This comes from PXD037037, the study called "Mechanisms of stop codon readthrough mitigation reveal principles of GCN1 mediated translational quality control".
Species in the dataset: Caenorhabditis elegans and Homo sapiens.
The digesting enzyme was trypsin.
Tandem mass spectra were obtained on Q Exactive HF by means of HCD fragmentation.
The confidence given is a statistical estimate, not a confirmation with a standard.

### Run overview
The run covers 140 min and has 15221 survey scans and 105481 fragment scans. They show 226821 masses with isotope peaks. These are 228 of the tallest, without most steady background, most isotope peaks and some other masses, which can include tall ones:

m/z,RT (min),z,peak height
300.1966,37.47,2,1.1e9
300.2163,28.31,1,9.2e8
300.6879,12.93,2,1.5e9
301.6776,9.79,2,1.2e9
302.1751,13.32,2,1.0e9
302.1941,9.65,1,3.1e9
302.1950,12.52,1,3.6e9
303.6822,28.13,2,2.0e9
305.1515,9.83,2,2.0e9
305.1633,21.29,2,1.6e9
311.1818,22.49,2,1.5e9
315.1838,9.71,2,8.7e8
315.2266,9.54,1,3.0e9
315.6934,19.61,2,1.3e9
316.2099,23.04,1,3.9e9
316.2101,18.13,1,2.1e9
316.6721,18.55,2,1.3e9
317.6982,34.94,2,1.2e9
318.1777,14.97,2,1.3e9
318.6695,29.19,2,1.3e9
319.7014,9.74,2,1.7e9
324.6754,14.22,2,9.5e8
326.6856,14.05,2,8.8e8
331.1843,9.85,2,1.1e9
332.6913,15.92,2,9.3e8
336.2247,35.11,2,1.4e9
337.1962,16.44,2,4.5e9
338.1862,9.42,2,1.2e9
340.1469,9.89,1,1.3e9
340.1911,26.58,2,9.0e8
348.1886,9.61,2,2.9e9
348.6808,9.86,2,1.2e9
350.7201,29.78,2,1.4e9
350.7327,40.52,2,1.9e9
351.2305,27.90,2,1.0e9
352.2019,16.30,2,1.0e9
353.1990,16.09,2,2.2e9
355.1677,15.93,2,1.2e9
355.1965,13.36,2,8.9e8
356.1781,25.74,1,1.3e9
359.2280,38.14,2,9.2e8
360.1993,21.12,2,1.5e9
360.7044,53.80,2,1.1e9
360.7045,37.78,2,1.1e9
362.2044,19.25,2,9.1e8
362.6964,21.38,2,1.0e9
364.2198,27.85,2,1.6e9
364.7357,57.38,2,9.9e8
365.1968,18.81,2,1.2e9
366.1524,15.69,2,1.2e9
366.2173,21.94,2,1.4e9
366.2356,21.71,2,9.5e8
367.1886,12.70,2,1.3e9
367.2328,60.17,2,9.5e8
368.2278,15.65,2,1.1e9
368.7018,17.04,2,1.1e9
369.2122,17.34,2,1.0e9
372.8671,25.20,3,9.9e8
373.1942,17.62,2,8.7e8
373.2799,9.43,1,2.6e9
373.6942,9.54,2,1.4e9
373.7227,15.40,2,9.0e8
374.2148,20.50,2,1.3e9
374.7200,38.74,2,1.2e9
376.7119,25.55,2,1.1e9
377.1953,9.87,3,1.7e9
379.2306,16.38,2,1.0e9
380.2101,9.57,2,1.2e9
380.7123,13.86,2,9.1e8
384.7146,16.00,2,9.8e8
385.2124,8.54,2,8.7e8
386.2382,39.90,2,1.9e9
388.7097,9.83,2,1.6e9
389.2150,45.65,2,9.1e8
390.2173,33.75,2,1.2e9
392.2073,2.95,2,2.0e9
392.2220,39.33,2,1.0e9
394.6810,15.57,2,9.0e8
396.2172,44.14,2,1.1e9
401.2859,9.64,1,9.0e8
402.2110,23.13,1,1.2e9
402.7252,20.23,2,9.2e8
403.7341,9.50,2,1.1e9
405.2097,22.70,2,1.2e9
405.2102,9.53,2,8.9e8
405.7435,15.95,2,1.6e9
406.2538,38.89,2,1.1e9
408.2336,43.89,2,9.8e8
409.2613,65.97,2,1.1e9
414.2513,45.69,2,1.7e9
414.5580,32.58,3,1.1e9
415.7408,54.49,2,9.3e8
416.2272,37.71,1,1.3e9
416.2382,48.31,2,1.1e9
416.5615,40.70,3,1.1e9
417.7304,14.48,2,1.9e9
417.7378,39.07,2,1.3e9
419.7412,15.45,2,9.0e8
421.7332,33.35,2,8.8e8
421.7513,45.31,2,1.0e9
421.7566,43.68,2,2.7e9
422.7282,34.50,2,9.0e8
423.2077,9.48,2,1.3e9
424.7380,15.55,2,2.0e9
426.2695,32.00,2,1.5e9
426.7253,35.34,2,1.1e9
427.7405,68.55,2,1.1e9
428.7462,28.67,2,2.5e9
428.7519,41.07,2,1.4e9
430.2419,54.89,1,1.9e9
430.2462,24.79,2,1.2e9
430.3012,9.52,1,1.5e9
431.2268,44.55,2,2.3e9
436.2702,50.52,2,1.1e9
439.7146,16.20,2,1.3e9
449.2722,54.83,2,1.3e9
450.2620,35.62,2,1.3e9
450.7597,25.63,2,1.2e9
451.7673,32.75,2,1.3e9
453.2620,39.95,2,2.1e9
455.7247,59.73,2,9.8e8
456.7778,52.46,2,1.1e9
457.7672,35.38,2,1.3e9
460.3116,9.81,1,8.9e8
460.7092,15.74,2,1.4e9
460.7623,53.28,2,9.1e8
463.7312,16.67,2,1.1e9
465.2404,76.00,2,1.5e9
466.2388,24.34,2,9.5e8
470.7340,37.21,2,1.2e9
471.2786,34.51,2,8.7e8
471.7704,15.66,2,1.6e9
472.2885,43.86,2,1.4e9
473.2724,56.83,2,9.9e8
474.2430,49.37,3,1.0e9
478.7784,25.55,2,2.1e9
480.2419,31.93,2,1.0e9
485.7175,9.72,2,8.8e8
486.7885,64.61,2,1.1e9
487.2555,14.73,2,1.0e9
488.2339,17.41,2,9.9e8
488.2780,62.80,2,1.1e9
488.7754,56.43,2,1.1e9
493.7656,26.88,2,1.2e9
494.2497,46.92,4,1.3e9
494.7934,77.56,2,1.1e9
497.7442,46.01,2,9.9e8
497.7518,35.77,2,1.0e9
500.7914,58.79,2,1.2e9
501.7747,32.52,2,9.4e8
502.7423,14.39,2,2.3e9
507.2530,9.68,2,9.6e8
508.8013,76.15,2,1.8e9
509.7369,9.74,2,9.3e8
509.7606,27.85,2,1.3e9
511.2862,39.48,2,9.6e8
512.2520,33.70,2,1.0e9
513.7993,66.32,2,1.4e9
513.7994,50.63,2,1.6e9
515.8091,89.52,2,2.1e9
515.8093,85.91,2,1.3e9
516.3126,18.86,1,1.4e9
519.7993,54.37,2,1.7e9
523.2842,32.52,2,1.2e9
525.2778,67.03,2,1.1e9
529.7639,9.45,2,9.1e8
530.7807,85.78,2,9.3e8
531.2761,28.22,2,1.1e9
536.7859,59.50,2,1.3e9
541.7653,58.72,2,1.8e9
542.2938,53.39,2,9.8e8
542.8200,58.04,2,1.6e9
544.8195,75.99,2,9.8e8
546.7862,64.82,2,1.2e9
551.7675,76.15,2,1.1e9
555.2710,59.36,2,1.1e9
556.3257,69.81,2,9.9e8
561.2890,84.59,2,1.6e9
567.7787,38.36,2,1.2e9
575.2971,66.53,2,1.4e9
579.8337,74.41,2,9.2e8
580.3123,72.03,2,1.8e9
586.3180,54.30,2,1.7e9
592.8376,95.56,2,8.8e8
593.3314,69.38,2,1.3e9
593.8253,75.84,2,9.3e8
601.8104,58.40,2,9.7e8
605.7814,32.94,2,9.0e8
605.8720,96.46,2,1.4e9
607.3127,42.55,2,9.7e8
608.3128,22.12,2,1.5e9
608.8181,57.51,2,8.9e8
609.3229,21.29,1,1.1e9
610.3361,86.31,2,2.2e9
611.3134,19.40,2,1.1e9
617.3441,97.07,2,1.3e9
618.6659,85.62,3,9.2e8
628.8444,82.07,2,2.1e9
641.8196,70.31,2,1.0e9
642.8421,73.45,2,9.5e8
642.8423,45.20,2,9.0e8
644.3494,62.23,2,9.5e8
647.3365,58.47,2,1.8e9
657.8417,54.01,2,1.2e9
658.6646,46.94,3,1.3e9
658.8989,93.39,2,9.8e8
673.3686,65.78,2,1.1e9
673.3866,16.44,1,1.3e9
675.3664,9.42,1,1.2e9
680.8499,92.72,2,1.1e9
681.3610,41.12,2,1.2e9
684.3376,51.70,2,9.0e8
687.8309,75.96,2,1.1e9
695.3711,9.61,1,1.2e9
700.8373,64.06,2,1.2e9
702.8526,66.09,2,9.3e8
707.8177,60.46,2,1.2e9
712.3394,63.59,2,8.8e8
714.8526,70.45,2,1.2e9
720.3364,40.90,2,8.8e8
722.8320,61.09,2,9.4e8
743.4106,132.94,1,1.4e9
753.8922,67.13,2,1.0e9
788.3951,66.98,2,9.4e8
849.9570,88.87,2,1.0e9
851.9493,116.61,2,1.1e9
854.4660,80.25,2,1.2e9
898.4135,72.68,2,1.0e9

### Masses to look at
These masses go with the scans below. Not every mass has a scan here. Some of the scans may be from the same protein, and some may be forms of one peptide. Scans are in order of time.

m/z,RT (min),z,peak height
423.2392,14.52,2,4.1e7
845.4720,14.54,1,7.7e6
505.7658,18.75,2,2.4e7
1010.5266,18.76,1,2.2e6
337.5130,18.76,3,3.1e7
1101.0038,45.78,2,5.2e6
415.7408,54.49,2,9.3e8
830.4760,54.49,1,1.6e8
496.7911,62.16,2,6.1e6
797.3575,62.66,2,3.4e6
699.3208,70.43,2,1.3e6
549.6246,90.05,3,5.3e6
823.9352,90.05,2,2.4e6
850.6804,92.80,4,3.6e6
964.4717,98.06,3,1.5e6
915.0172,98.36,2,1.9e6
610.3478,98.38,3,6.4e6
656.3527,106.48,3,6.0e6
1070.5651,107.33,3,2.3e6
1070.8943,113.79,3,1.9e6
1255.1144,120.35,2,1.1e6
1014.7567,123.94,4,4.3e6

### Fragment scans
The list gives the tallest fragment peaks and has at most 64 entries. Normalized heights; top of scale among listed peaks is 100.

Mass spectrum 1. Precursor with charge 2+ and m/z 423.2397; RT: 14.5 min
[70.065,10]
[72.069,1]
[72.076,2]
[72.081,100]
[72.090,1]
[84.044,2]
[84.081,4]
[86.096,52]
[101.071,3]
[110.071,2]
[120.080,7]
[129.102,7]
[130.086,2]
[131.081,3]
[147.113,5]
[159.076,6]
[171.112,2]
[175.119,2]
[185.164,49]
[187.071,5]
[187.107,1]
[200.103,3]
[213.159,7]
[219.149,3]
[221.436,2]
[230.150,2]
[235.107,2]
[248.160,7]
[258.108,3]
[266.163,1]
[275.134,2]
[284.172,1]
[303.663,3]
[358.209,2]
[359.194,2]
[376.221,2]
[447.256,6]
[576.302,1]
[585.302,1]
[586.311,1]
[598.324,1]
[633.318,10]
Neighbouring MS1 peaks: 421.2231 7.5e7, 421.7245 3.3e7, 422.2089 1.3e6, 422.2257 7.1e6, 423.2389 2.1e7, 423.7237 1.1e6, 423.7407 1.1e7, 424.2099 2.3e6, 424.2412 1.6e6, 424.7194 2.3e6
Best hit: VLGEAQTK
Certainty: 0.99
Assigned peaks: 147.113 (y1+); 248.160 (y2+); 376.221 (y3+); 447.256 (y4+); 576.302 (y5+); 633.318 (y6+); 213.159 (b2+); 598.324 (b6+); 129.102 (y1-H2O+); 130.086 (y1-NH3+); 230.150 (y2-H2O+); 358.209 (y3-H2O+); 359.194 (y3-NH3+); 185.164 (a2+); 159.076 (int. GE-CO); 171.112 (int. LG); 187.071 (int. GE); 200.103 (int. AQ); 258.108 (int. GEA); 72.081 (imm V); 84.044 (imm E-H2O); 84.081 (imm K-NH3); 86.096 (imm L/I); 101.071 (imm Q)

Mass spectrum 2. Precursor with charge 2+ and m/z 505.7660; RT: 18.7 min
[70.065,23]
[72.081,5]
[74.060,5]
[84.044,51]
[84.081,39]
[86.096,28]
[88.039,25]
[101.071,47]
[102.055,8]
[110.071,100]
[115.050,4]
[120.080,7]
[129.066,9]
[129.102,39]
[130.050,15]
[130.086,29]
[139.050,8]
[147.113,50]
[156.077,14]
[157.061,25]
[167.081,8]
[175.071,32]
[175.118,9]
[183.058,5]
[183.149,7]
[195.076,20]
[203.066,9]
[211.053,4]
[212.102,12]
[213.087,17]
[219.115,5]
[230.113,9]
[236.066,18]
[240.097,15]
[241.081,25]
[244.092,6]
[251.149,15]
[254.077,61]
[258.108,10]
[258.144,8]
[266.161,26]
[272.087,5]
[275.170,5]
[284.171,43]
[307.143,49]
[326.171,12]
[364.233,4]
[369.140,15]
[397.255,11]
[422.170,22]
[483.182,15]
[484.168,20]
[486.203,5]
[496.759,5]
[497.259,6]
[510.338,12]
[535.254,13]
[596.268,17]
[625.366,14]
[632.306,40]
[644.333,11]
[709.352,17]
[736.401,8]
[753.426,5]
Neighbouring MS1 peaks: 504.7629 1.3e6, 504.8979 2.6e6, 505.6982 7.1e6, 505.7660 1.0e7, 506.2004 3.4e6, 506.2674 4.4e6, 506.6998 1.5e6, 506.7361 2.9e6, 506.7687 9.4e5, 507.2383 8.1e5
Best hit: QEQDLLHK
Certainty: 0.99
Assigned peaks: 147.113 (y1+); 284.171 (y2+); 397.255 (y3+); 510.338 (y4+); 625.366 (y5+); 753.426 (y6+); 258.108 (b2+); 129.102 (y1-H2O+); 130.086 (y1-NH3+); 266.161 (y2-H2O+); 736.401 (y6-NH3+); 240.097 (b2-H2O+); 241.081 (b2-NH3+); 369.140 (b3-NH3+); 483.182 (b4-H2O+); 484.168 (b4-NH3+); 596.268 (b5-H2O+); 709.352 (b6-H2O+); 101.071 (a1+); 230.113 (a2+); 496.759 (p-H2O++); 244.092 (int. QD); 251.149 (int. LH); 364.233 (int. LLH); 84.044 (imm E-H2O); 84.081 (imm K-NH3); 86.096 (imm L/I); 88.039 (imm D); 102.055 (imm E); 110.071 (imm H); 497.259 (p-H2O++ iso1)

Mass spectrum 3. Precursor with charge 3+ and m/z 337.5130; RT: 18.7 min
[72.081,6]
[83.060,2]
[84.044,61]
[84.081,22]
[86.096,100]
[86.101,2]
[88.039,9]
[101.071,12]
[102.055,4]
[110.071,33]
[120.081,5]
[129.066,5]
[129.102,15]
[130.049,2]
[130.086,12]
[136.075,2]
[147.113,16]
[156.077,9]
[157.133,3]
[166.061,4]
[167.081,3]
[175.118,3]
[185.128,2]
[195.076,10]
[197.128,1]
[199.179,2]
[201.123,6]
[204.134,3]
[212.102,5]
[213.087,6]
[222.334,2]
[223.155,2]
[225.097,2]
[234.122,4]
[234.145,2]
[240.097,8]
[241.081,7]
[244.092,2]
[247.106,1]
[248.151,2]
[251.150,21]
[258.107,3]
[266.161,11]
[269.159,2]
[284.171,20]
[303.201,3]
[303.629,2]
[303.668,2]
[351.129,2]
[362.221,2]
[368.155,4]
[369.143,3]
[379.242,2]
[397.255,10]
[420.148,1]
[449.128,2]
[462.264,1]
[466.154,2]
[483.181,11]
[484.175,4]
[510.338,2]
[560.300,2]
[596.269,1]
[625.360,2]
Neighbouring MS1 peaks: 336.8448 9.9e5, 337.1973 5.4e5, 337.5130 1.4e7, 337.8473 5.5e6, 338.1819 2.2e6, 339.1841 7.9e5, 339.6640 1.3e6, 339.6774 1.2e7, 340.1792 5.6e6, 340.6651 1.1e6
The same neutral mass as scan 2, at another charge and at about the same time. Recurring here: scan 2's b2+, y1+, y2+, y3+, y4+ and y5+.
Best hit: QEQDLLHK
Certainty: 0.99
Assigned peaks: 147.113 (y1+); 284.171 (y2+); 397.255 (y3+); 510.338 (y4+); 625.360 (y5+); 258.107 (b2+); 129.102 (y1-H2O+); 130.086 (y1-NH3+); 266.161 (y2-H2O+); 379.242 (y3-H2O+); 240.097 (b2-H2O+); 241.081 (b2-NH3+); 368.155 (b3-H2O+); 369.143 (b3-NH3+); 483.181 (b4-H2O+); 596.269 (b5-H2O+); 101.071 (a1+); 223.155 (int. LH-CO); 244.092 (int. QD); 251.150 (int. LH); 84.044 (imm E-H2O); 84.081 (imm K-NH3); 86.096 (imm L/I); 88.039 (imm D); 102.055 (imm E); 110.071 (imm H)

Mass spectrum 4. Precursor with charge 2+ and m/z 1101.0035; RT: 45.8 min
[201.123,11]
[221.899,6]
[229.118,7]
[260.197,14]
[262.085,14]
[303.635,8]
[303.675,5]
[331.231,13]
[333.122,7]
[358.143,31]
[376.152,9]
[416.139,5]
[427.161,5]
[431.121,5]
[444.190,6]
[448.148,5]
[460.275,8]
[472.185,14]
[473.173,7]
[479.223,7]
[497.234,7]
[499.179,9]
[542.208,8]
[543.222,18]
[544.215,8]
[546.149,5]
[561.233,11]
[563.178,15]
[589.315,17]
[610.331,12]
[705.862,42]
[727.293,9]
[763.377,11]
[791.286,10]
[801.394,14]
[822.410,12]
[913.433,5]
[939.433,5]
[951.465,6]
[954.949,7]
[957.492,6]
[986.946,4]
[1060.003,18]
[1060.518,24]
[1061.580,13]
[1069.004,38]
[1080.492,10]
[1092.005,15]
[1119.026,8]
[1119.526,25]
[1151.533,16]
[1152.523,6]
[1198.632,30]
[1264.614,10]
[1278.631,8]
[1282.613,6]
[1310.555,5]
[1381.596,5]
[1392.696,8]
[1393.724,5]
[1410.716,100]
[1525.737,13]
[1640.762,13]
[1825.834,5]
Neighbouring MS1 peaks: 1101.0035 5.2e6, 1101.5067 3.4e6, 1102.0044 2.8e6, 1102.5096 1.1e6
Best hit: EVM(+15.99)NADDPDLQRPDEEAIK
Certainty: 0.99
Assigned peaks: 260.197 (y2+); 331.231 (y3+); 460.275 (y4+); 589.315 (y5+); 801.394 (y7+); 957.492 (y8+); 1198.632 (y10+); 1410.716 (y12+); 705.862 (y12++); 1525.737 (y13+); 763.377 (y13++); 1640.762 (y14+); 1825.834 (y16+); 913.433 (y16++); 986.946 (y17++); 229.118 (b2+); 376.152 (b3+); 561.233 (b5+); 791.286 (b7+); 1392.696 (y12-H2O+); 954.949 (y17-CH4SO++); 358.143 (b3-H2O+); 472.185 (b4-H2O+); 473.173 (b4-NH3+); 497.234 (b5-CH4SO+); 543.222 (b5-H2O+); 544.215 (b5-NH3+); 201.123 (a2+); 1069.004 (p-CH4SO++); 1092.005 (p-H2O++); 262.085 (int. M(+15.99)N); 333.122 (int. M(+15.99)NA); 416.139 (int. NADD); 448.148 (int. M(+15.99)NAD); 542.208 (int. PDEEA); 610.331 (int. PDLQR)

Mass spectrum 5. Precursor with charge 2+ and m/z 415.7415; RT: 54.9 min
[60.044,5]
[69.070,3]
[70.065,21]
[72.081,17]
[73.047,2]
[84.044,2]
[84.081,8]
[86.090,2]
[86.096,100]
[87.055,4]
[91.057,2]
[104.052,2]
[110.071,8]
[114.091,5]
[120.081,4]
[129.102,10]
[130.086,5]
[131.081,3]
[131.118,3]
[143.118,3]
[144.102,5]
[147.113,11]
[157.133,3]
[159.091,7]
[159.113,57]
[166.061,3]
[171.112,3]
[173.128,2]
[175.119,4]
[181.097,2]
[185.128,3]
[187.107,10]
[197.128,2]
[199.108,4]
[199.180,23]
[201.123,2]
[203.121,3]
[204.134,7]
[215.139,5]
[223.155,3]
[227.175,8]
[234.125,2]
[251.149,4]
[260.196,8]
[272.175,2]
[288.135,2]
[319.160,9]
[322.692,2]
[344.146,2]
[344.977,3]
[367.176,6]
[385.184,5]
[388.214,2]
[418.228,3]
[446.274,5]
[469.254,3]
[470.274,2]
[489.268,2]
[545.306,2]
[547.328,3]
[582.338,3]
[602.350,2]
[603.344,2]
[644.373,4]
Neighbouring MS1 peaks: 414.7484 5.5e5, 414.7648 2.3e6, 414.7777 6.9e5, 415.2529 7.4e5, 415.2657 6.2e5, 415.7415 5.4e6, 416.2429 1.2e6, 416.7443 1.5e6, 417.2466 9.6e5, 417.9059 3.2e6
Best hit: SVPTWLK
Certainty: 0.95
Assigned peaks: 147.113 (y1+); 260.196 (y2+); 446.274 (y3+); 547.328 (y4+); 644.373 (y5+); 322.692 (y5++); 187.107 (b2+); 129.102 (y1-H2O+); 130.086 (y1-NH3+); 60.044 (a1+); 159.113 (a2+); 171.112 (int. PT-CO); 181.097 (int. PT-H2O); 197.128 (int. VP); 199.108 (int. PT); 288.135 (int. TW); 367.176 (int. PTW-H2O); 385.184 (int. PTW); 70.065 (imm P); 72.081 (imm V); 84.081 (imm K-NH3); 86.096 (imm L/I); 159.091 (imm W)

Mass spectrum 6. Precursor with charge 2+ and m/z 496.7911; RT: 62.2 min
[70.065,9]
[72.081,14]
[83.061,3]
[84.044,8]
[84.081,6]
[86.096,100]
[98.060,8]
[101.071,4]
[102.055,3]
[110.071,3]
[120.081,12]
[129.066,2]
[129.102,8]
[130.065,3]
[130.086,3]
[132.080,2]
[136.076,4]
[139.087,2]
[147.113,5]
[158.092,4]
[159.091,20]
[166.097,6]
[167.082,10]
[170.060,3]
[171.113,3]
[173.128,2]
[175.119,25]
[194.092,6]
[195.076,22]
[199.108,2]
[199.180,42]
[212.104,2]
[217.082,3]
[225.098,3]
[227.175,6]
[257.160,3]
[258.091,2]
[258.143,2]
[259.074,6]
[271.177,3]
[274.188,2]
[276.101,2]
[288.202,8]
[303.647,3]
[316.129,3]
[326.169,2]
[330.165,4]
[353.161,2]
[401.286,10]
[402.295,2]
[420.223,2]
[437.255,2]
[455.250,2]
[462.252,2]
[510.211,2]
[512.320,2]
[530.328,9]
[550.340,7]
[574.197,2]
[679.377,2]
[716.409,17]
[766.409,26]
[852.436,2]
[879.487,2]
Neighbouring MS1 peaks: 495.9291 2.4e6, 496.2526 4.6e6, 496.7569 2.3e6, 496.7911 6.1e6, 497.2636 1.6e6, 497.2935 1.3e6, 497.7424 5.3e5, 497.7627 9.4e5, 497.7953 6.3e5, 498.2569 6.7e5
Best hit: LISELYVR
Certainty: 0.99
Assigned peaks: 175.119 (y1+); 274.188 (y2+); 437.255 (y3+); 550.340 (y4+); 679.377 (y5+); 766.409 (y6+); 879.487 (y7+); 227.175 (b2+); 158.092 (y1-NH3+); 257.160 (y2-NH3+); 420.223 (y3-NH3+); 199.180 (a2+); 217.082 (int. SE); 330.165 (int. ISE); 72.081 (imm V); 84.044 (imm E-H2O); 86.096 (imm L/I); 102.055 (imm E); 136.076 (imm Y)

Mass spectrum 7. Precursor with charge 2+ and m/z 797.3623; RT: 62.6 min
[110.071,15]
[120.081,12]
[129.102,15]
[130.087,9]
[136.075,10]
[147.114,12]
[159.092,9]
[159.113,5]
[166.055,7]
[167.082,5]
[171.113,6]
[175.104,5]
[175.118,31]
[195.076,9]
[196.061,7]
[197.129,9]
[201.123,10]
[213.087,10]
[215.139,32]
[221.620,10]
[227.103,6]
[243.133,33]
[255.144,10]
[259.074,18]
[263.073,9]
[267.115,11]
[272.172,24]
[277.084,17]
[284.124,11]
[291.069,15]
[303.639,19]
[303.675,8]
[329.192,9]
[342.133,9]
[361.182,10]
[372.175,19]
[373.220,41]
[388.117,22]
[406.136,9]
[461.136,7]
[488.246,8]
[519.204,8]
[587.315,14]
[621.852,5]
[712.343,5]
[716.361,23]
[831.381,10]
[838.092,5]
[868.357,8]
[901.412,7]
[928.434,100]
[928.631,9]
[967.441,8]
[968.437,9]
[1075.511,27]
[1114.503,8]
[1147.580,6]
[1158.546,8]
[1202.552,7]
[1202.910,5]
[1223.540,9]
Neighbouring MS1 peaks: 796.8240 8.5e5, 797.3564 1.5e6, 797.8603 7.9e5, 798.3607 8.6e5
Best hit: LEEM(+15.99)FPDEVDTPR
Certainty: 0.90
Assigned peaks: 175.118 (y1+); 272.172 (y2+); 373.220 (y3+); 488.246 (y4+); 587.315 (y5+); 716.361 (y6+); 831.381 (y7+); 928.434 (y8+); 1075.511 (y9+); 243.133 (b2+); 372.175 (b3+); 519.204 (b4+); 255.144 (y2-NH3+); 1158.546 (y10-CH4SO+); 215.139 (a2+); 213.087 (int. PD); 259.074 (int. EM(+15.99)-H2O); 277.084 (int. EM(+15.99)); 120.081 (imm F)

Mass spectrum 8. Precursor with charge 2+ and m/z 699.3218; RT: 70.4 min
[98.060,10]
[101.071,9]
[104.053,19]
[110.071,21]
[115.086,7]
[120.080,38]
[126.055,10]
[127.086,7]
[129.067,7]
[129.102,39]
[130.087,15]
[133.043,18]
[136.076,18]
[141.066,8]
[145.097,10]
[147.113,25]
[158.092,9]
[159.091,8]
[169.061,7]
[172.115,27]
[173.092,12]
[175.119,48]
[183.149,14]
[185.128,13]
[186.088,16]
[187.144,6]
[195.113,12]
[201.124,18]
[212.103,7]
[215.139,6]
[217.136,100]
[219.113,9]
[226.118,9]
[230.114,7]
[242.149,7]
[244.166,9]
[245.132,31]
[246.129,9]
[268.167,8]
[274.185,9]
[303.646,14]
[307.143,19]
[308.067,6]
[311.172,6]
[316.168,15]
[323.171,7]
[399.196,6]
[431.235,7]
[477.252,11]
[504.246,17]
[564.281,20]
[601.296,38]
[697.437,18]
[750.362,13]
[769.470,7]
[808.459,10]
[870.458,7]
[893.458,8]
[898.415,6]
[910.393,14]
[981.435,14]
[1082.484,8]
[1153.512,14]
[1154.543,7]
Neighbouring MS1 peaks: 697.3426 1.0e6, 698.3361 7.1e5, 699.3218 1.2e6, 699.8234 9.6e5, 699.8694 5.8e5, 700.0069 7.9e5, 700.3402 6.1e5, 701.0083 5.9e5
Best hit: MLATAC(+57.02)WSGLC(+57.02)K
Certainty: 0.99
Assigned peaks: 147.113 (y1+); 307.143 (y2+); 477.252 (y4+); 564.281 (y5+); 750.362 (y6+); 910.393 (y7+); 981.435 (y8+); 1082.484 (y9+); 1153.512 (y10+); 245.132 (b2+); 316.168 (b3+); 129.102 (y1-H2O+); 130.087 (y1-NH3+); 217.136 (a2+); 104.053 (imm M); 133.043 (imm C(cam)); 159.091 (imm W)

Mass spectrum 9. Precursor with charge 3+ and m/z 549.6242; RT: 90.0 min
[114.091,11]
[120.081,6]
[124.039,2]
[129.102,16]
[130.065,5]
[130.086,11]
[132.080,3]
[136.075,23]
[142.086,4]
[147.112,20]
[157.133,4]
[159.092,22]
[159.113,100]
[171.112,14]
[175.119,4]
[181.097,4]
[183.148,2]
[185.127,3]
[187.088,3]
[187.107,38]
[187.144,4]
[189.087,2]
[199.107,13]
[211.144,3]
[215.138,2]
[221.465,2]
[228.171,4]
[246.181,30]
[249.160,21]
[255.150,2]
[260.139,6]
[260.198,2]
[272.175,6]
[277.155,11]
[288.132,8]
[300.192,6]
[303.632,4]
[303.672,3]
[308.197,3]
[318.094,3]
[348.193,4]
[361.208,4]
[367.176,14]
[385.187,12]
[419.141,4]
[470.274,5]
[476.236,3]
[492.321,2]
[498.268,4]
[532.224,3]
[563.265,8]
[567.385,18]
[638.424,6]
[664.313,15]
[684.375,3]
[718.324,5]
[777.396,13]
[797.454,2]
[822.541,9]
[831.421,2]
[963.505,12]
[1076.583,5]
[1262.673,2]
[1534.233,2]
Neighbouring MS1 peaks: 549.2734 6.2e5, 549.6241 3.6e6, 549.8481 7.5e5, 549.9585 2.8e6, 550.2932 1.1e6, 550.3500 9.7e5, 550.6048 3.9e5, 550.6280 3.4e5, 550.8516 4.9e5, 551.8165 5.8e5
Compared with scan 5, this peptide measures about 816.38 Da heavier. The peaks in common include scan 5's b2+ and y1+. Shifted by that mass: that scan's y2+ to 1076.583 (y9+ here), y3+ to 1262.673 (y10+ here).
Best hit: SVPTWLK(+58.01)LTSDDVK
Certainty: 0.75
Other candidates: another sequence or form [0.25]
Assigned peaks: 147.112 (y1+); 246.181 (y2+); 361.208 (y3+); 476.236 (y4+); 563.265 (y5+); 664.313 (y6+); 777.396 (y7+); 963.505 (y8+); 1076.583 (y9+); 1262.673 (y10+); 187.107 (b2+); 684.375 (b6+); 129.102 (y1-H2O+); 130.086 (y1-NH3+); 228.171 (y2-H2O+); 159.113 (a2+); 171.112 (int. PT-CO); 181.097 (int. PT-H2O); 187.144 (int. LT-CO); 189.087 (int. TS); 199.107 (int. PT); 215.138 (int. LT); 260.139 (int. TW-CO); 288.132 (int. TW); 300.192 (int. LK(+58.01)); 318.094 (int. SDD); 367.176 (int. PTW-H2O); 385.187 (int. PTW); 419.141 (int. TSDD); 498.268 (int. PTWL); 797.454 (int. PTWLK(+58.01)L); 159.092 (imm W)

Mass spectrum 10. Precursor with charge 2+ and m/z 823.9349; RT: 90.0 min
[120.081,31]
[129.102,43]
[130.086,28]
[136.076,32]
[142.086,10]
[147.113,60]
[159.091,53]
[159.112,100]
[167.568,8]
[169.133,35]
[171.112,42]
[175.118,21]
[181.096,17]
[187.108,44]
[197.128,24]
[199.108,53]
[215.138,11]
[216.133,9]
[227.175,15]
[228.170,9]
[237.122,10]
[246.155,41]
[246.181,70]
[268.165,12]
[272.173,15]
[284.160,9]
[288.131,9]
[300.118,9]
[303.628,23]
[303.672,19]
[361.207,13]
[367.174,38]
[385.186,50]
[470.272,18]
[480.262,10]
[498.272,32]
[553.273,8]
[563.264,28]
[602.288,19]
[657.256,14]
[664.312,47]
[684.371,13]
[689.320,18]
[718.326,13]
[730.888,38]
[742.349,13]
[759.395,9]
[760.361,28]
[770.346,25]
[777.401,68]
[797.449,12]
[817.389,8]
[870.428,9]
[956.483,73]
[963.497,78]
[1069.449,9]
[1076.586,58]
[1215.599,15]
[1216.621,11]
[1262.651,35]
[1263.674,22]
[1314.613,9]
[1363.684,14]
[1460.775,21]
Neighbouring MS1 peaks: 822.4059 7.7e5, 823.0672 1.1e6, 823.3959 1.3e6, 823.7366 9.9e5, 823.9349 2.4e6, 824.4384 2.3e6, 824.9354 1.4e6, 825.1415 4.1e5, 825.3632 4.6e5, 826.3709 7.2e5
Against scan 5, this peptide measures about 816.39 Da heavier. Shared peaks include that scan's b2+ and y1+. Shifted by that mass, divided by the ion's charge: scan 5's y2+ to 1076.586 (y9+ here), y3+ to 1262.651 (y10+ here), y5+ to 1460.775 (y12+ here), y5++ to 730.888 (y12++ here).
Best hit: SVPTWLK(+58.01)LTSDDVK
Certainty: 0.75
Other candidates: another sequence or form [0.25]
Assigned peaks: 147.113 (y1+); 246.181 (y2+); 361.207 (y3+); 563.264 (y5+); 664.312 (y6+); 777.401 (y7+); 963.497 (y8+); 1076.586 (y9+); 1262.651 (y10+); 1363.684 (y11+); 1460.775 (y12+); 730.888 (y12++); 187.108 (b2+); 284.160 (b3+); 684.371 (b6+); 129.102 (y1-H2O+); 130.086 (y1-NH3+); 228.170 (y2-H2O+); 759.395 (y7-H2O+); 760.361 (y7-NH3+); 553.273 (b5-H2O+); 159.112 (a2+); 169.133 (int. VP-CO); 171.112 (int. PT-CO); 181.096 (int. PT-H2O); 197.128 (int. VP); 199.108 (int. PT); 215.138 (int. LT); 288.131 (int. TW); 367.174 (int. PTW-H2O); 385.186 (int. PTW); 498.272 (int. PTWL); 797.449 (int. PTWLK(+58.01)L); 159.091 (imm W)

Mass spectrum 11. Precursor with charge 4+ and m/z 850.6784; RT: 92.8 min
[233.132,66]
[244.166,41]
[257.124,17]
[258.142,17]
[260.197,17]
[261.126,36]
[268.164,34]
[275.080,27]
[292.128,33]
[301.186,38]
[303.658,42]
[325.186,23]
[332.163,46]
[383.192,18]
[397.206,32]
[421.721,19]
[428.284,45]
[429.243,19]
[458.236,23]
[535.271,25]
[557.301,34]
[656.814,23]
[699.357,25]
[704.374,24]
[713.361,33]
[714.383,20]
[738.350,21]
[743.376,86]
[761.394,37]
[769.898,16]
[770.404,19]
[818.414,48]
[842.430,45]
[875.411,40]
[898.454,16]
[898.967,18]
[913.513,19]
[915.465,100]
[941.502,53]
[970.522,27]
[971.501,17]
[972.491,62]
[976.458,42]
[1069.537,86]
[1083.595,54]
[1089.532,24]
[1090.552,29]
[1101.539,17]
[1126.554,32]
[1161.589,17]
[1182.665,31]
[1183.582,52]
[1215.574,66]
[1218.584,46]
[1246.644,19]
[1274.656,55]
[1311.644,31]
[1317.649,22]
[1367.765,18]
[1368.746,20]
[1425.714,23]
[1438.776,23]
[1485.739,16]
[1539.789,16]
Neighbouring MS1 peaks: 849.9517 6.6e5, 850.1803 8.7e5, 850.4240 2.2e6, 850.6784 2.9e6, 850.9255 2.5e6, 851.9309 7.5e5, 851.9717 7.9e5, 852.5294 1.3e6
Best hit: AIDVWAIGC(+57.02)IFAELLTAEPLFFC(+57.02)KEEDIK picked at isotope +1
Certainty: 0.45
Other candidates: another sequence or form [0.55]
Assigned peaks: 260.197 (y2+); 761.394 (y6+); 1215.574 (y9+); 1425.714 (y11+); 713.361 (y11++); 1246.644 (b11+); 1317.649 (b12+); 1311.644 (y10-NH3+)

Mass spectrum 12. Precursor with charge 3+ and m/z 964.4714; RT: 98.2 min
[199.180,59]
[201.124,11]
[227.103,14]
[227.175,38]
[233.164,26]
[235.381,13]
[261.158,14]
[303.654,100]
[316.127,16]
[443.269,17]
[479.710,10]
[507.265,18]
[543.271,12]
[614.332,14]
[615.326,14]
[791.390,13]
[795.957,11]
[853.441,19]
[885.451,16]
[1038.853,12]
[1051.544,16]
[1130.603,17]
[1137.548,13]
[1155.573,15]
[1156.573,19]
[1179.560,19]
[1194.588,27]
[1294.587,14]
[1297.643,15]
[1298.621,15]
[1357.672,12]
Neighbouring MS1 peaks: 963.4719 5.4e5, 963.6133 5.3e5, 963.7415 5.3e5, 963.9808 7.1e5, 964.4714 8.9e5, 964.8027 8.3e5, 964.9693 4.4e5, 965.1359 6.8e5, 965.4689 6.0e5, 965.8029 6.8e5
Best hit: LLEDFGDGGAFPEIHVAQYPLDM(+15.99)GRK
Certainty: 0.60
Other candidates: another sequence or form [0.40]
Assigned peaks: 507.265 (y4+); 1194.588 (y10+); 885.451 (y15++); 1137.548 (y21++); 227.175 (b2+); 443.269 (y4-CH4SO+); 199.180 (a2+)

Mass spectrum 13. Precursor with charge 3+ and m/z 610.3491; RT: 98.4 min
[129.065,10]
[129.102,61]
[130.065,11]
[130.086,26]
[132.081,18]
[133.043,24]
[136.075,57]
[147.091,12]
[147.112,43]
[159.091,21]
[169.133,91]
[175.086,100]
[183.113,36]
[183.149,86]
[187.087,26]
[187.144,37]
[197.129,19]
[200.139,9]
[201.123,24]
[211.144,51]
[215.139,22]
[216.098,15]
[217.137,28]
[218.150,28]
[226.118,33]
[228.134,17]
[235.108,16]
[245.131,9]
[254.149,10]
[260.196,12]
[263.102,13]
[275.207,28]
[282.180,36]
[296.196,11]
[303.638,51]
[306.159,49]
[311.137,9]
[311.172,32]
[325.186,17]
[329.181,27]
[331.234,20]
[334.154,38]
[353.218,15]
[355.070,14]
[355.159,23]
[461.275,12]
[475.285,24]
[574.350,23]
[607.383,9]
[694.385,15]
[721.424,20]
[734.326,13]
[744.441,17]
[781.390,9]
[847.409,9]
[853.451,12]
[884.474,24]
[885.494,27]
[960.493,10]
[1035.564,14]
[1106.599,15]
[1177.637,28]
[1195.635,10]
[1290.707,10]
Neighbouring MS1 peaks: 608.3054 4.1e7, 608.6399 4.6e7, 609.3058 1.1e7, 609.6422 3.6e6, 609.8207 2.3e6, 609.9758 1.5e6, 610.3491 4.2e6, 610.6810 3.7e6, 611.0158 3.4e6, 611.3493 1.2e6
Best hit: GAVTLPLAAYQHYILAK
Certainty: 0.99
Assigned peaks: 147.112 (y1+); 218.150 (y2+); 331.234 (y3+); 607.383 (y5+); 744.441 (y6+); 1035.564 (y8+); 1106.599 (y9+); 1177.637 (y10+); 1290.707 (y11+); 694.385 (y12++); 129.065 (b2+); 228.134 (b3+); 329.181 (b4+); 129.102 (y1-H2O+); 130.086 (y1-NH3+); 201.123 (y2-NH3+); 311.172 (b4-H2O+); 200.139 (a3+); 282.180 (int. PLA); 353.218 (int. PLAA); 461.275 (int. YILA); 136.075 (imm Y)

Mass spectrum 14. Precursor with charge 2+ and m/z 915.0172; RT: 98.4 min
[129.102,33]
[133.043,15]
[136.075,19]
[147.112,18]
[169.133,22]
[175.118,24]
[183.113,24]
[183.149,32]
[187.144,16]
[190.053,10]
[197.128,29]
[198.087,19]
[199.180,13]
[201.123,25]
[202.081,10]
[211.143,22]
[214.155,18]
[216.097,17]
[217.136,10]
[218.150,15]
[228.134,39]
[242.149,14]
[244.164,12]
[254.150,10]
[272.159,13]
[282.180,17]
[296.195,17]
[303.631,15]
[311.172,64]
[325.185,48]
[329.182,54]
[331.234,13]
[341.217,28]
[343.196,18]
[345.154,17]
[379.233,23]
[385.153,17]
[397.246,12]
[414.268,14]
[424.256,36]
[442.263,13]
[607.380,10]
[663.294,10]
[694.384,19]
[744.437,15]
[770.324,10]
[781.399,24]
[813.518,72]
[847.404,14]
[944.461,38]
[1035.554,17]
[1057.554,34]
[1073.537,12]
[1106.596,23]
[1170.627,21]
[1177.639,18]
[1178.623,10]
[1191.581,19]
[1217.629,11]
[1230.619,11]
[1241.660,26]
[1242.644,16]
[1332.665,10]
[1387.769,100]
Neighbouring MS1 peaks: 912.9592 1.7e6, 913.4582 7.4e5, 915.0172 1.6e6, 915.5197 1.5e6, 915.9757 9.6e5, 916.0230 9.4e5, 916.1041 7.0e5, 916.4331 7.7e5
The same neutral mass as scan 13, in a different charge state and at about the same time. The peaks in common include that scan's y2+, y3+, y5+, y6+, y8+, y9+, y10+ and y12++.
Best hit: GAVTLPLAAYQHYILAK
Certainty: 0.99
Assigned peaks: 147.112 (y1+); 218.150 (y2+); 331.234 (y3+); 607.380 (y5+); 744.437 (y6+); 1035.554 (y8+); 1106.596 (y9+); 1177.639 (y10+); 1387.769 (y12+); 694.384 (y12++); 228.134 (b3+); 329.182 (b4+); 442.263 (b5+); 129.102 (y1-H2O+); 201.123 (y2-NH3+); 311.172 (b4-H2O+); 424.256 (b5-H2O+); 414.268 (a5+); 254.150 (int. AVT-H2O); 272.159 (int. AVT); 282.180 (int. PLA); 136.075 (imm Y)

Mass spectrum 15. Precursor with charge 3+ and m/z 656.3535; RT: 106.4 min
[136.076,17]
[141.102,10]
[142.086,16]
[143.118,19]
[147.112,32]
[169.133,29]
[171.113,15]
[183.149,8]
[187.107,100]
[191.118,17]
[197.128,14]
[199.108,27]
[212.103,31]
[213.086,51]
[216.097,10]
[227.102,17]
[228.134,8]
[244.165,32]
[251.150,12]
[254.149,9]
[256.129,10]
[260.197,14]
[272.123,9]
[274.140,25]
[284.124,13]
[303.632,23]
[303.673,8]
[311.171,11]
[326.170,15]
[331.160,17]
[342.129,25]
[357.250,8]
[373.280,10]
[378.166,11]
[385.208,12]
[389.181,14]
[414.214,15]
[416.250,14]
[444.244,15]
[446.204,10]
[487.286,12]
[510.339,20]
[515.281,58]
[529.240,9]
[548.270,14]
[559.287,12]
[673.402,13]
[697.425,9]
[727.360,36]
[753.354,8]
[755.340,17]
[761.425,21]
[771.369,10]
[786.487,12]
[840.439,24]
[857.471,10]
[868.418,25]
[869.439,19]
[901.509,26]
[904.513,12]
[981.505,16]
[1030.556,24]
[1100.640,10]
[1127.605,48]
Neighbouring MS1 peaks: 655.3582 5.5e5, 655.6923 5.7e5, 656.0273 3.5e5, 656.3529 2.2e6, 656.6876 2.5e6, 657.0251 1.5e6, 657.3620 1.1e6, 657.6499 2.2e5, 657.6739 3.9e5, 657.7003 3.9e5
Best hit: SK(+58.01)GLAPDLPEDLYHLIK
Certainty: 0.75
Other candidates: another sequence or form [0.25]
Assigned peaks: 147.112 (y1+); 260.197 (y2+); 373.280 (y3+); 510.339 (y4+); 673.402 (y5+); 786.487 (y6+); 901.509 (y7+); 1030.556 (y8+); 1127.605 (y9+); 274.140 (b2+); 331.160 (b3+); 444.244 (b4+); 515.281 (b5+); 727.360 (b7+); 840.439 (b8+); 256.129 (b2-H2O+); 416.250 (a4+); 487.286 (a5+); 284.124 (int. APD); 326.170 (int. PDL); 342.129 (int. PED); 414.214 (int. LYH); 529.240 (int. DLYH); 136.076 (imm Y)

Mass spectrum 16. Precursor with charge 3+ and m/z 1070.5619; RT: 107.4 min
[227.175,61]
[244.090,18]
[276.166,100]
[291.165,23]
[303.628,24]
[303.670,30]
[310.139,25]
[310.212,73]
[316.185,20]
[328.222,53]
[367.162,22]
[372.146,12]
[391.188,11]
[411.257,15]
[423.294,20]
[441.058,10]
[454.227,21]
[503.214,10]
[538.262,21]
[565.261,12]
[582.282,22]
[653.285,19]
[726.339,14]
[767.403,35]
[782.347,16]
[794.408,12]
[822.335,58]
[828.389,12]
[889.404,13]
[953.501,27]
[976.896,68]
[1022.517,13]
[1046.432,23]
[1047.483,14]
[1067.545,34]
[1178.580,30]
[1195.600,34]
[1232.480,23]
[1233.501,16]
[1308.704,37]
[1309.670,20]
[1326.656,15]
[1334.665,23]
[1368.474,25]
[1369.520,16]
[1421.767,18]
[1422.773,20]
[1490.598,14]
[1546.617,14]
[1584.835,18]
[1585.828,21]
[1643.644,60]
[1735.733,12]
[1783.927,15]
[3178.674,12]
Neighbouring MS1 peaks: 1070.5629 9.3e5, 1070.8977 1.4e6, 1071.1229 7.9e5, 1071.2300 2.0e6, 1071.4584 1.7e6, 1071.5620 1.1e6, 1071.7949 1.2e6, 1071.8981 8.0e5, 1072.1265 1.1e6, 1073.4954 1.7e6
Best hit: IITITGTQDQIQNAQYLLQNSVK(+57.02)QYSGK
Certainty: 0.90
Assigned peaks: 291.165 (y3+); 454.227 (y4+); 582.282 (y5+); 767.403 (y6+); 953.501 (y8+); 1067.545 (y9+); 1195.600 (y10+); 1421.767 (y12+); 1584.835 (y13+); 1783.927 (y15+); 1334.665 (y23++); 227.175 (b2+); 328.222 (b3+); 565.261 (y5-NH3+); 1178.580 (y10-NH3+); 310.212 (b3-H2O+); 423.294 (b4-H2O+); 316.185 (int. TIT); 1422.773 (y12+ iso1); 1585.828 (y13+ iso1)

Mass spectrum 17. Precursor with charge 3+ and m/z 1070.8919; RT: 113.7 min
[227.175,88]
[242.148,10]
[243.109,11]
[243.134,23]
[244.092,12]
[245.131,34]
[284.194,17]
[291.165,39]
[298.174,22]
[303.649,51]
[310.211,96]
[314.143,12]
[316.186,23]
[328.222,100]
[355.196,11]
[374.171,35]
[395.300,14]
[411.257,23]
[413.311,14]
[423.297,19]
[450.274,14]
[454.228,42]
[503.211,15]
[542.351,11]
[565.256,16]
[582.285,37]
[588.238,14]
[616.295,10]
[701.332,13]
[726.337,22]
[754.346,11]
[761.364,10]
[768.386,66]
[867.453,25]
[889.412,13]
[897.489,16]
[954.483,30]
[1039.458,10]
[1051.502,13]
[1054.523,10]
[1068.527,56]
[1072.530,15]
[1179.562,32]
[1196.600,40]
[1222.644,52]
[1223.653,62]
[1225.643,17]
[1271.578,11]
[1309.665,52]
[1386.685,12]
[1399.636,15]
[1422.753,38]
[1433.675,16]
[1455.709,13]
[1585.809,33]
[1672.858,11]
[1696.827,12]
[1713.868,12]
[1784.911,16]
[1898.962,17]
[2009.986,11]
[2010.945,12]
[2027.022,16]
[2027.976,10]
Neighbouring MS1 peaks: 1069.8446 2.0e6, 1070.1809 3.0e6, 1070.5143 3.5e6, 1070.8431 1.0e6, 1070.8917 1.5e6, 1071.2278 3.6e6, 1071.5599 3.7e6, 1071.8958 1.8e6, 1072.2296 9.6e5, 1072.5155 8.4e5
Compared with scan 16, this peptide measures about 0.99 Da heavier. Recurring here: scan 16's b2+, b3+, y3+, y4+ and y5+. Moved by the same mass: that scan's y6+ to 768.386, y8+ to 954.483, y9+ to 1068.527, y12+ to 1422.753, y13+ to 1585.809.
Best hit: IITITGTQDQIQNAQYLLQNSVK(+58.01)QYSGK
Certainty: 0.75
Other candidates: another sequence or form [0.25]
Assigned peaks: 291.165 (y3+); 454.228 (y4+); 582.285 (y5+); 768.386 (y6+); 867.453 (y7+); 954.483 (y8+); 1068.527 (y9+); 1309.665 (y11+); 1422.753 (y12+); 1585.809 (y13+); 1713.868 (y14+); 1784.911 (y15+); 1898.962 (y16+); 2027.022 (y17+); 227.175 (b2+); 328.222 (b3+); 542.351 (b5+); 565.256 (y5-NH3+); 1051.502 (y9-NH3+); 1179.562 (y10-NH3+); 2009.986 (y17-NH3+); 310.211 (b3-H2O+); 423.297 (b4-H2O+); 242.148 (int. QI); 243.109 (int. QN); 244.092 (int. QD); 298.174 (int. TIT-H2O); 314.143 (int. QNA); 316.186 (int. TIT)

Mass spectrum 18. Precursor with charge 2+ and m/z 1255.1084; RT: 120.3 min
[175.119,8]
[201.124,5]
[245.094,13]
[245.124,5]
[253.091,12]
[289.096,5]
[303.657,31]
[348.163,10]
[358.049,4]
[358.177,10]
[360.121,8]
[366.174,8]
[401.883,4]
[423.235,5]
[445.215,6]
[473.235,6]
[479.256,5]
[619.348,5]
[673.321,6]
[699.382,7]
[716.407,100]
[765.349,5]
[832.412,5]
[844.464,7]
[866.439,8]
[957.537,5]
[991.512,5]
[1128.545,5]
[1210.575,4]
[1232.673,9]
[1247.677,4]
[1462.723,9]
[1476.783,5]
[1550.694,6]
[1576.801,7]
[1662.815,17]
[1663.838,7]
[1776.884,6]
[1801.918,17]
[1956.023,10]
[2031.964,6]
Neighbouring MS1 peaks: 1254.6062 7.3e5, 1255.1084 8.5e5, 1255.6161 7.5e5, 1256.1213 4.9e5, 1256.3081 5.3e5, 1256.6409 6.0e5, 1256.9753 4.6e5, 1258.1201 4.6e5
Best hit: no reliable match

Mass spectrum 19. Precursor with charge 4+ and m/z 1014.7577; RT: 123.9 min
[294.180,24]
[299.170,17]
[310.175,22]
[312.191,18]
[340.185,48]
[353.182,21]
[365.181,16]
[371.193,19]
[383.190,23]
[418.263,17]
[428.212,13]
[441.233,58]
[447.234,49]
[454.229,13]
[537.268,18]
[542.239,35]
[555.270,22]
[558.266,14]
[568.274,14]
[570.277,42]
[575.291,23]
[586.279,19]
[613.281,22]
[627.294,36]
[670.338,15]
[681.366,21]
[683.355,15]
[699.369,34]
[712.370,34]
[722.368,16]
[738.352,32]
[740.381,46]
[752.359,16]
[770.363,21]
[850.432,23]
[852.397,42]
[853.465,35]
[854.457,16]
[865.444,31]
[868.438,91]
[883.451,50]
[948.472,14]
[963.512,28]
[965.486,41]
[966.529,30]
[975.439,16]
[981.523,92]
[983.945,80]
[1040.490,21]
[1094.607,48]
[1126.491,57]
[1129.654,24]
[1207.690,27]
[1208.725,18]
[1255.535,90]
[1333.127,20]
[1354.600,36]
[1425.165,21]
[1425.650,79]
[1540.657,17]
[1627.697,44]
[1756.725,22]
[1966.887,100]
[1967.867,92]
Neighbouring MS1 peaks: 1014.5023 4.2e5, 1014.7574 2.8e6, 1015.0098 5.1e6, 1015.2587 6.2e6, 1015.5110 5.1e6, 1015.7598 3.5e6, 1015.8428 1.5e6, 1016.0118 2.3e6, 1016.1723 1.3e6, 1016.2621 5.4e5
Best hit: IIPTLEEGLQLPSPTATSQLPLESDAVEC(+57.02)LN(+0.98)YQHYK
Certainty: 0.30
Other candidates: another sequence or form [0.70]
Assigned peaks: 310.175 (y2+); 447.234 (y3+); 575.291 (y4+); 738.352 (y5+); 1126.491 (y8+); 1255.535 (y9+); 1354.600 (y10+); 1425.650 (y11+); 1540.657 (y12+); 1627.697 (y13+); 1756.725 (y14+); 1966.887 (y16+); 983.945 (y16++); 1040.490 (y17++); 1333.127 (y23++); 1425.165 (y25++); 853.465 (b8+); 1094.607 (b10+); 1207.690 (b11+); 558.266 (y4-NH3+); 975.439 (y16-NH3++); 294.180 (int. IPT-H2O); 299.170 (int. GLQ); 312.191 (int. IPT); 340.185 (int. PLE); 371.193 (int. PTAT); 383.190 (int. PSPT); 428.212 (int. EGLQ); 441.233 (int. PTLE); 454.229 (int. PSPTA); 570.277 (int. PTLEE); 586.279 (int. PTATSQ); 613.281 (int. PLESDA); 627.294 (int. PTLEEG)

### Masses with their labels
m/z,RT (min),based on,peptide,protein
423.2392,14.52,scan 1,VLGEAQTK,MYBBP1A
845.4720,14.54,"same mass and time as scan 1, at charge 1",VLGEAQTK,MYBBP1A
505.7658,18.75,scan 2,QEQDLLHK,MYBBP1A
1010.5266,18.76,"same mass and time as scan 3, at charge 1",QEQDLLHK,MYBBP1A
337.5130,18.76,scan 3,QEQDLLHK,MYBBP1A
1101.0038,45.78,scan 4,EVM(+15.99)NADDPDLQRPDEEAIK,SNW1
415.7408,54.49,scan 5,SVPTWLK,RPS13
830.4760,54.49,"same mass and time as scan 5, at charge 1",SVPTWLK,RPS13
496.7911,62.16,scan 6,LISELYVR,COX18
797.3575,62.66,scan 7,LEEM(+15.99)FPDEVDTPR,TSR1
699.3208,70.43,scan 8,MLATAC(+57.02)WSGLC(+57.02)K,PRPF4
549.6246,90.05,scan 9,SVPTWLK(+58.01)LTSDDVK (uncertain),"RPS13, if the peptide is right"
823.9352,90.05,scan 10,SVPTWLK(+58.01)LTSDDVK (uncertain),"RPS13, if the peptide is right"
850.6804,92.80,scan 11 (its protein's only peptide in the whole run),AIDVWAIGC(+57.02)IFAELLTAEPLFFC(+57.02)KEEDIK picked at isotope +1 (only a guess),"cdk-8, if the peptide is right (rests on one peptide)"
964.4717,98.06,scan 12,LLEDFGDGGAFPEIHVAQYPLDM(+15.99)GRK (uncertain),"SNW1, if the peptide is right"
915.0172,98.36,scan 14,GAVTLPLAAYQHYILAK,COX18
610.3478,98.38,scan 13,GAVTLPLAAYQHYILAK,COX18
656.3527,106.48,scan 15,SK(+58.01)GLAPDLPEDLYHLIK (uncertain),"RPS13, if the peptide is right"
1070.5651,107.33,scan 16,IITITGTQDQIQNAQYLLQNSVK(+57.02)QYSGK,HNRNPK
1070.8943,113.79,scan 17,IITITGTQDQIQNAQYLLQNSVK(+58.01)QYSGK (uncertain),"HNRNPK, if the peptide is right"
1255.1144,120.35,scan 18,not assigned,-
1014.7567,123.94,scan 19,IIPTLEEGLQLPSPTATSQLPLESDAVEC(+57.02)LN(+0.98)YQHYK (only a guess),"HNRNPK, if the peptide is right"

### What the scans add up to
- Scans 1, 2 and 3: 2 peptides of Myb-binding protein 1A (MYBBP1A, Q9BQG0, Homo sapiens). These scans cover residues 867-874 and 1069-1076 of its 1328 residues.
- Scans 6, 13 and 14: 2 peptides of Cytochrome c oxidase assembly protein COX18, mitochondrial (COX18, Q8N8Q8, Homo sapiens). These scans cover residues 95-111 and 155-162 of its 333 residues.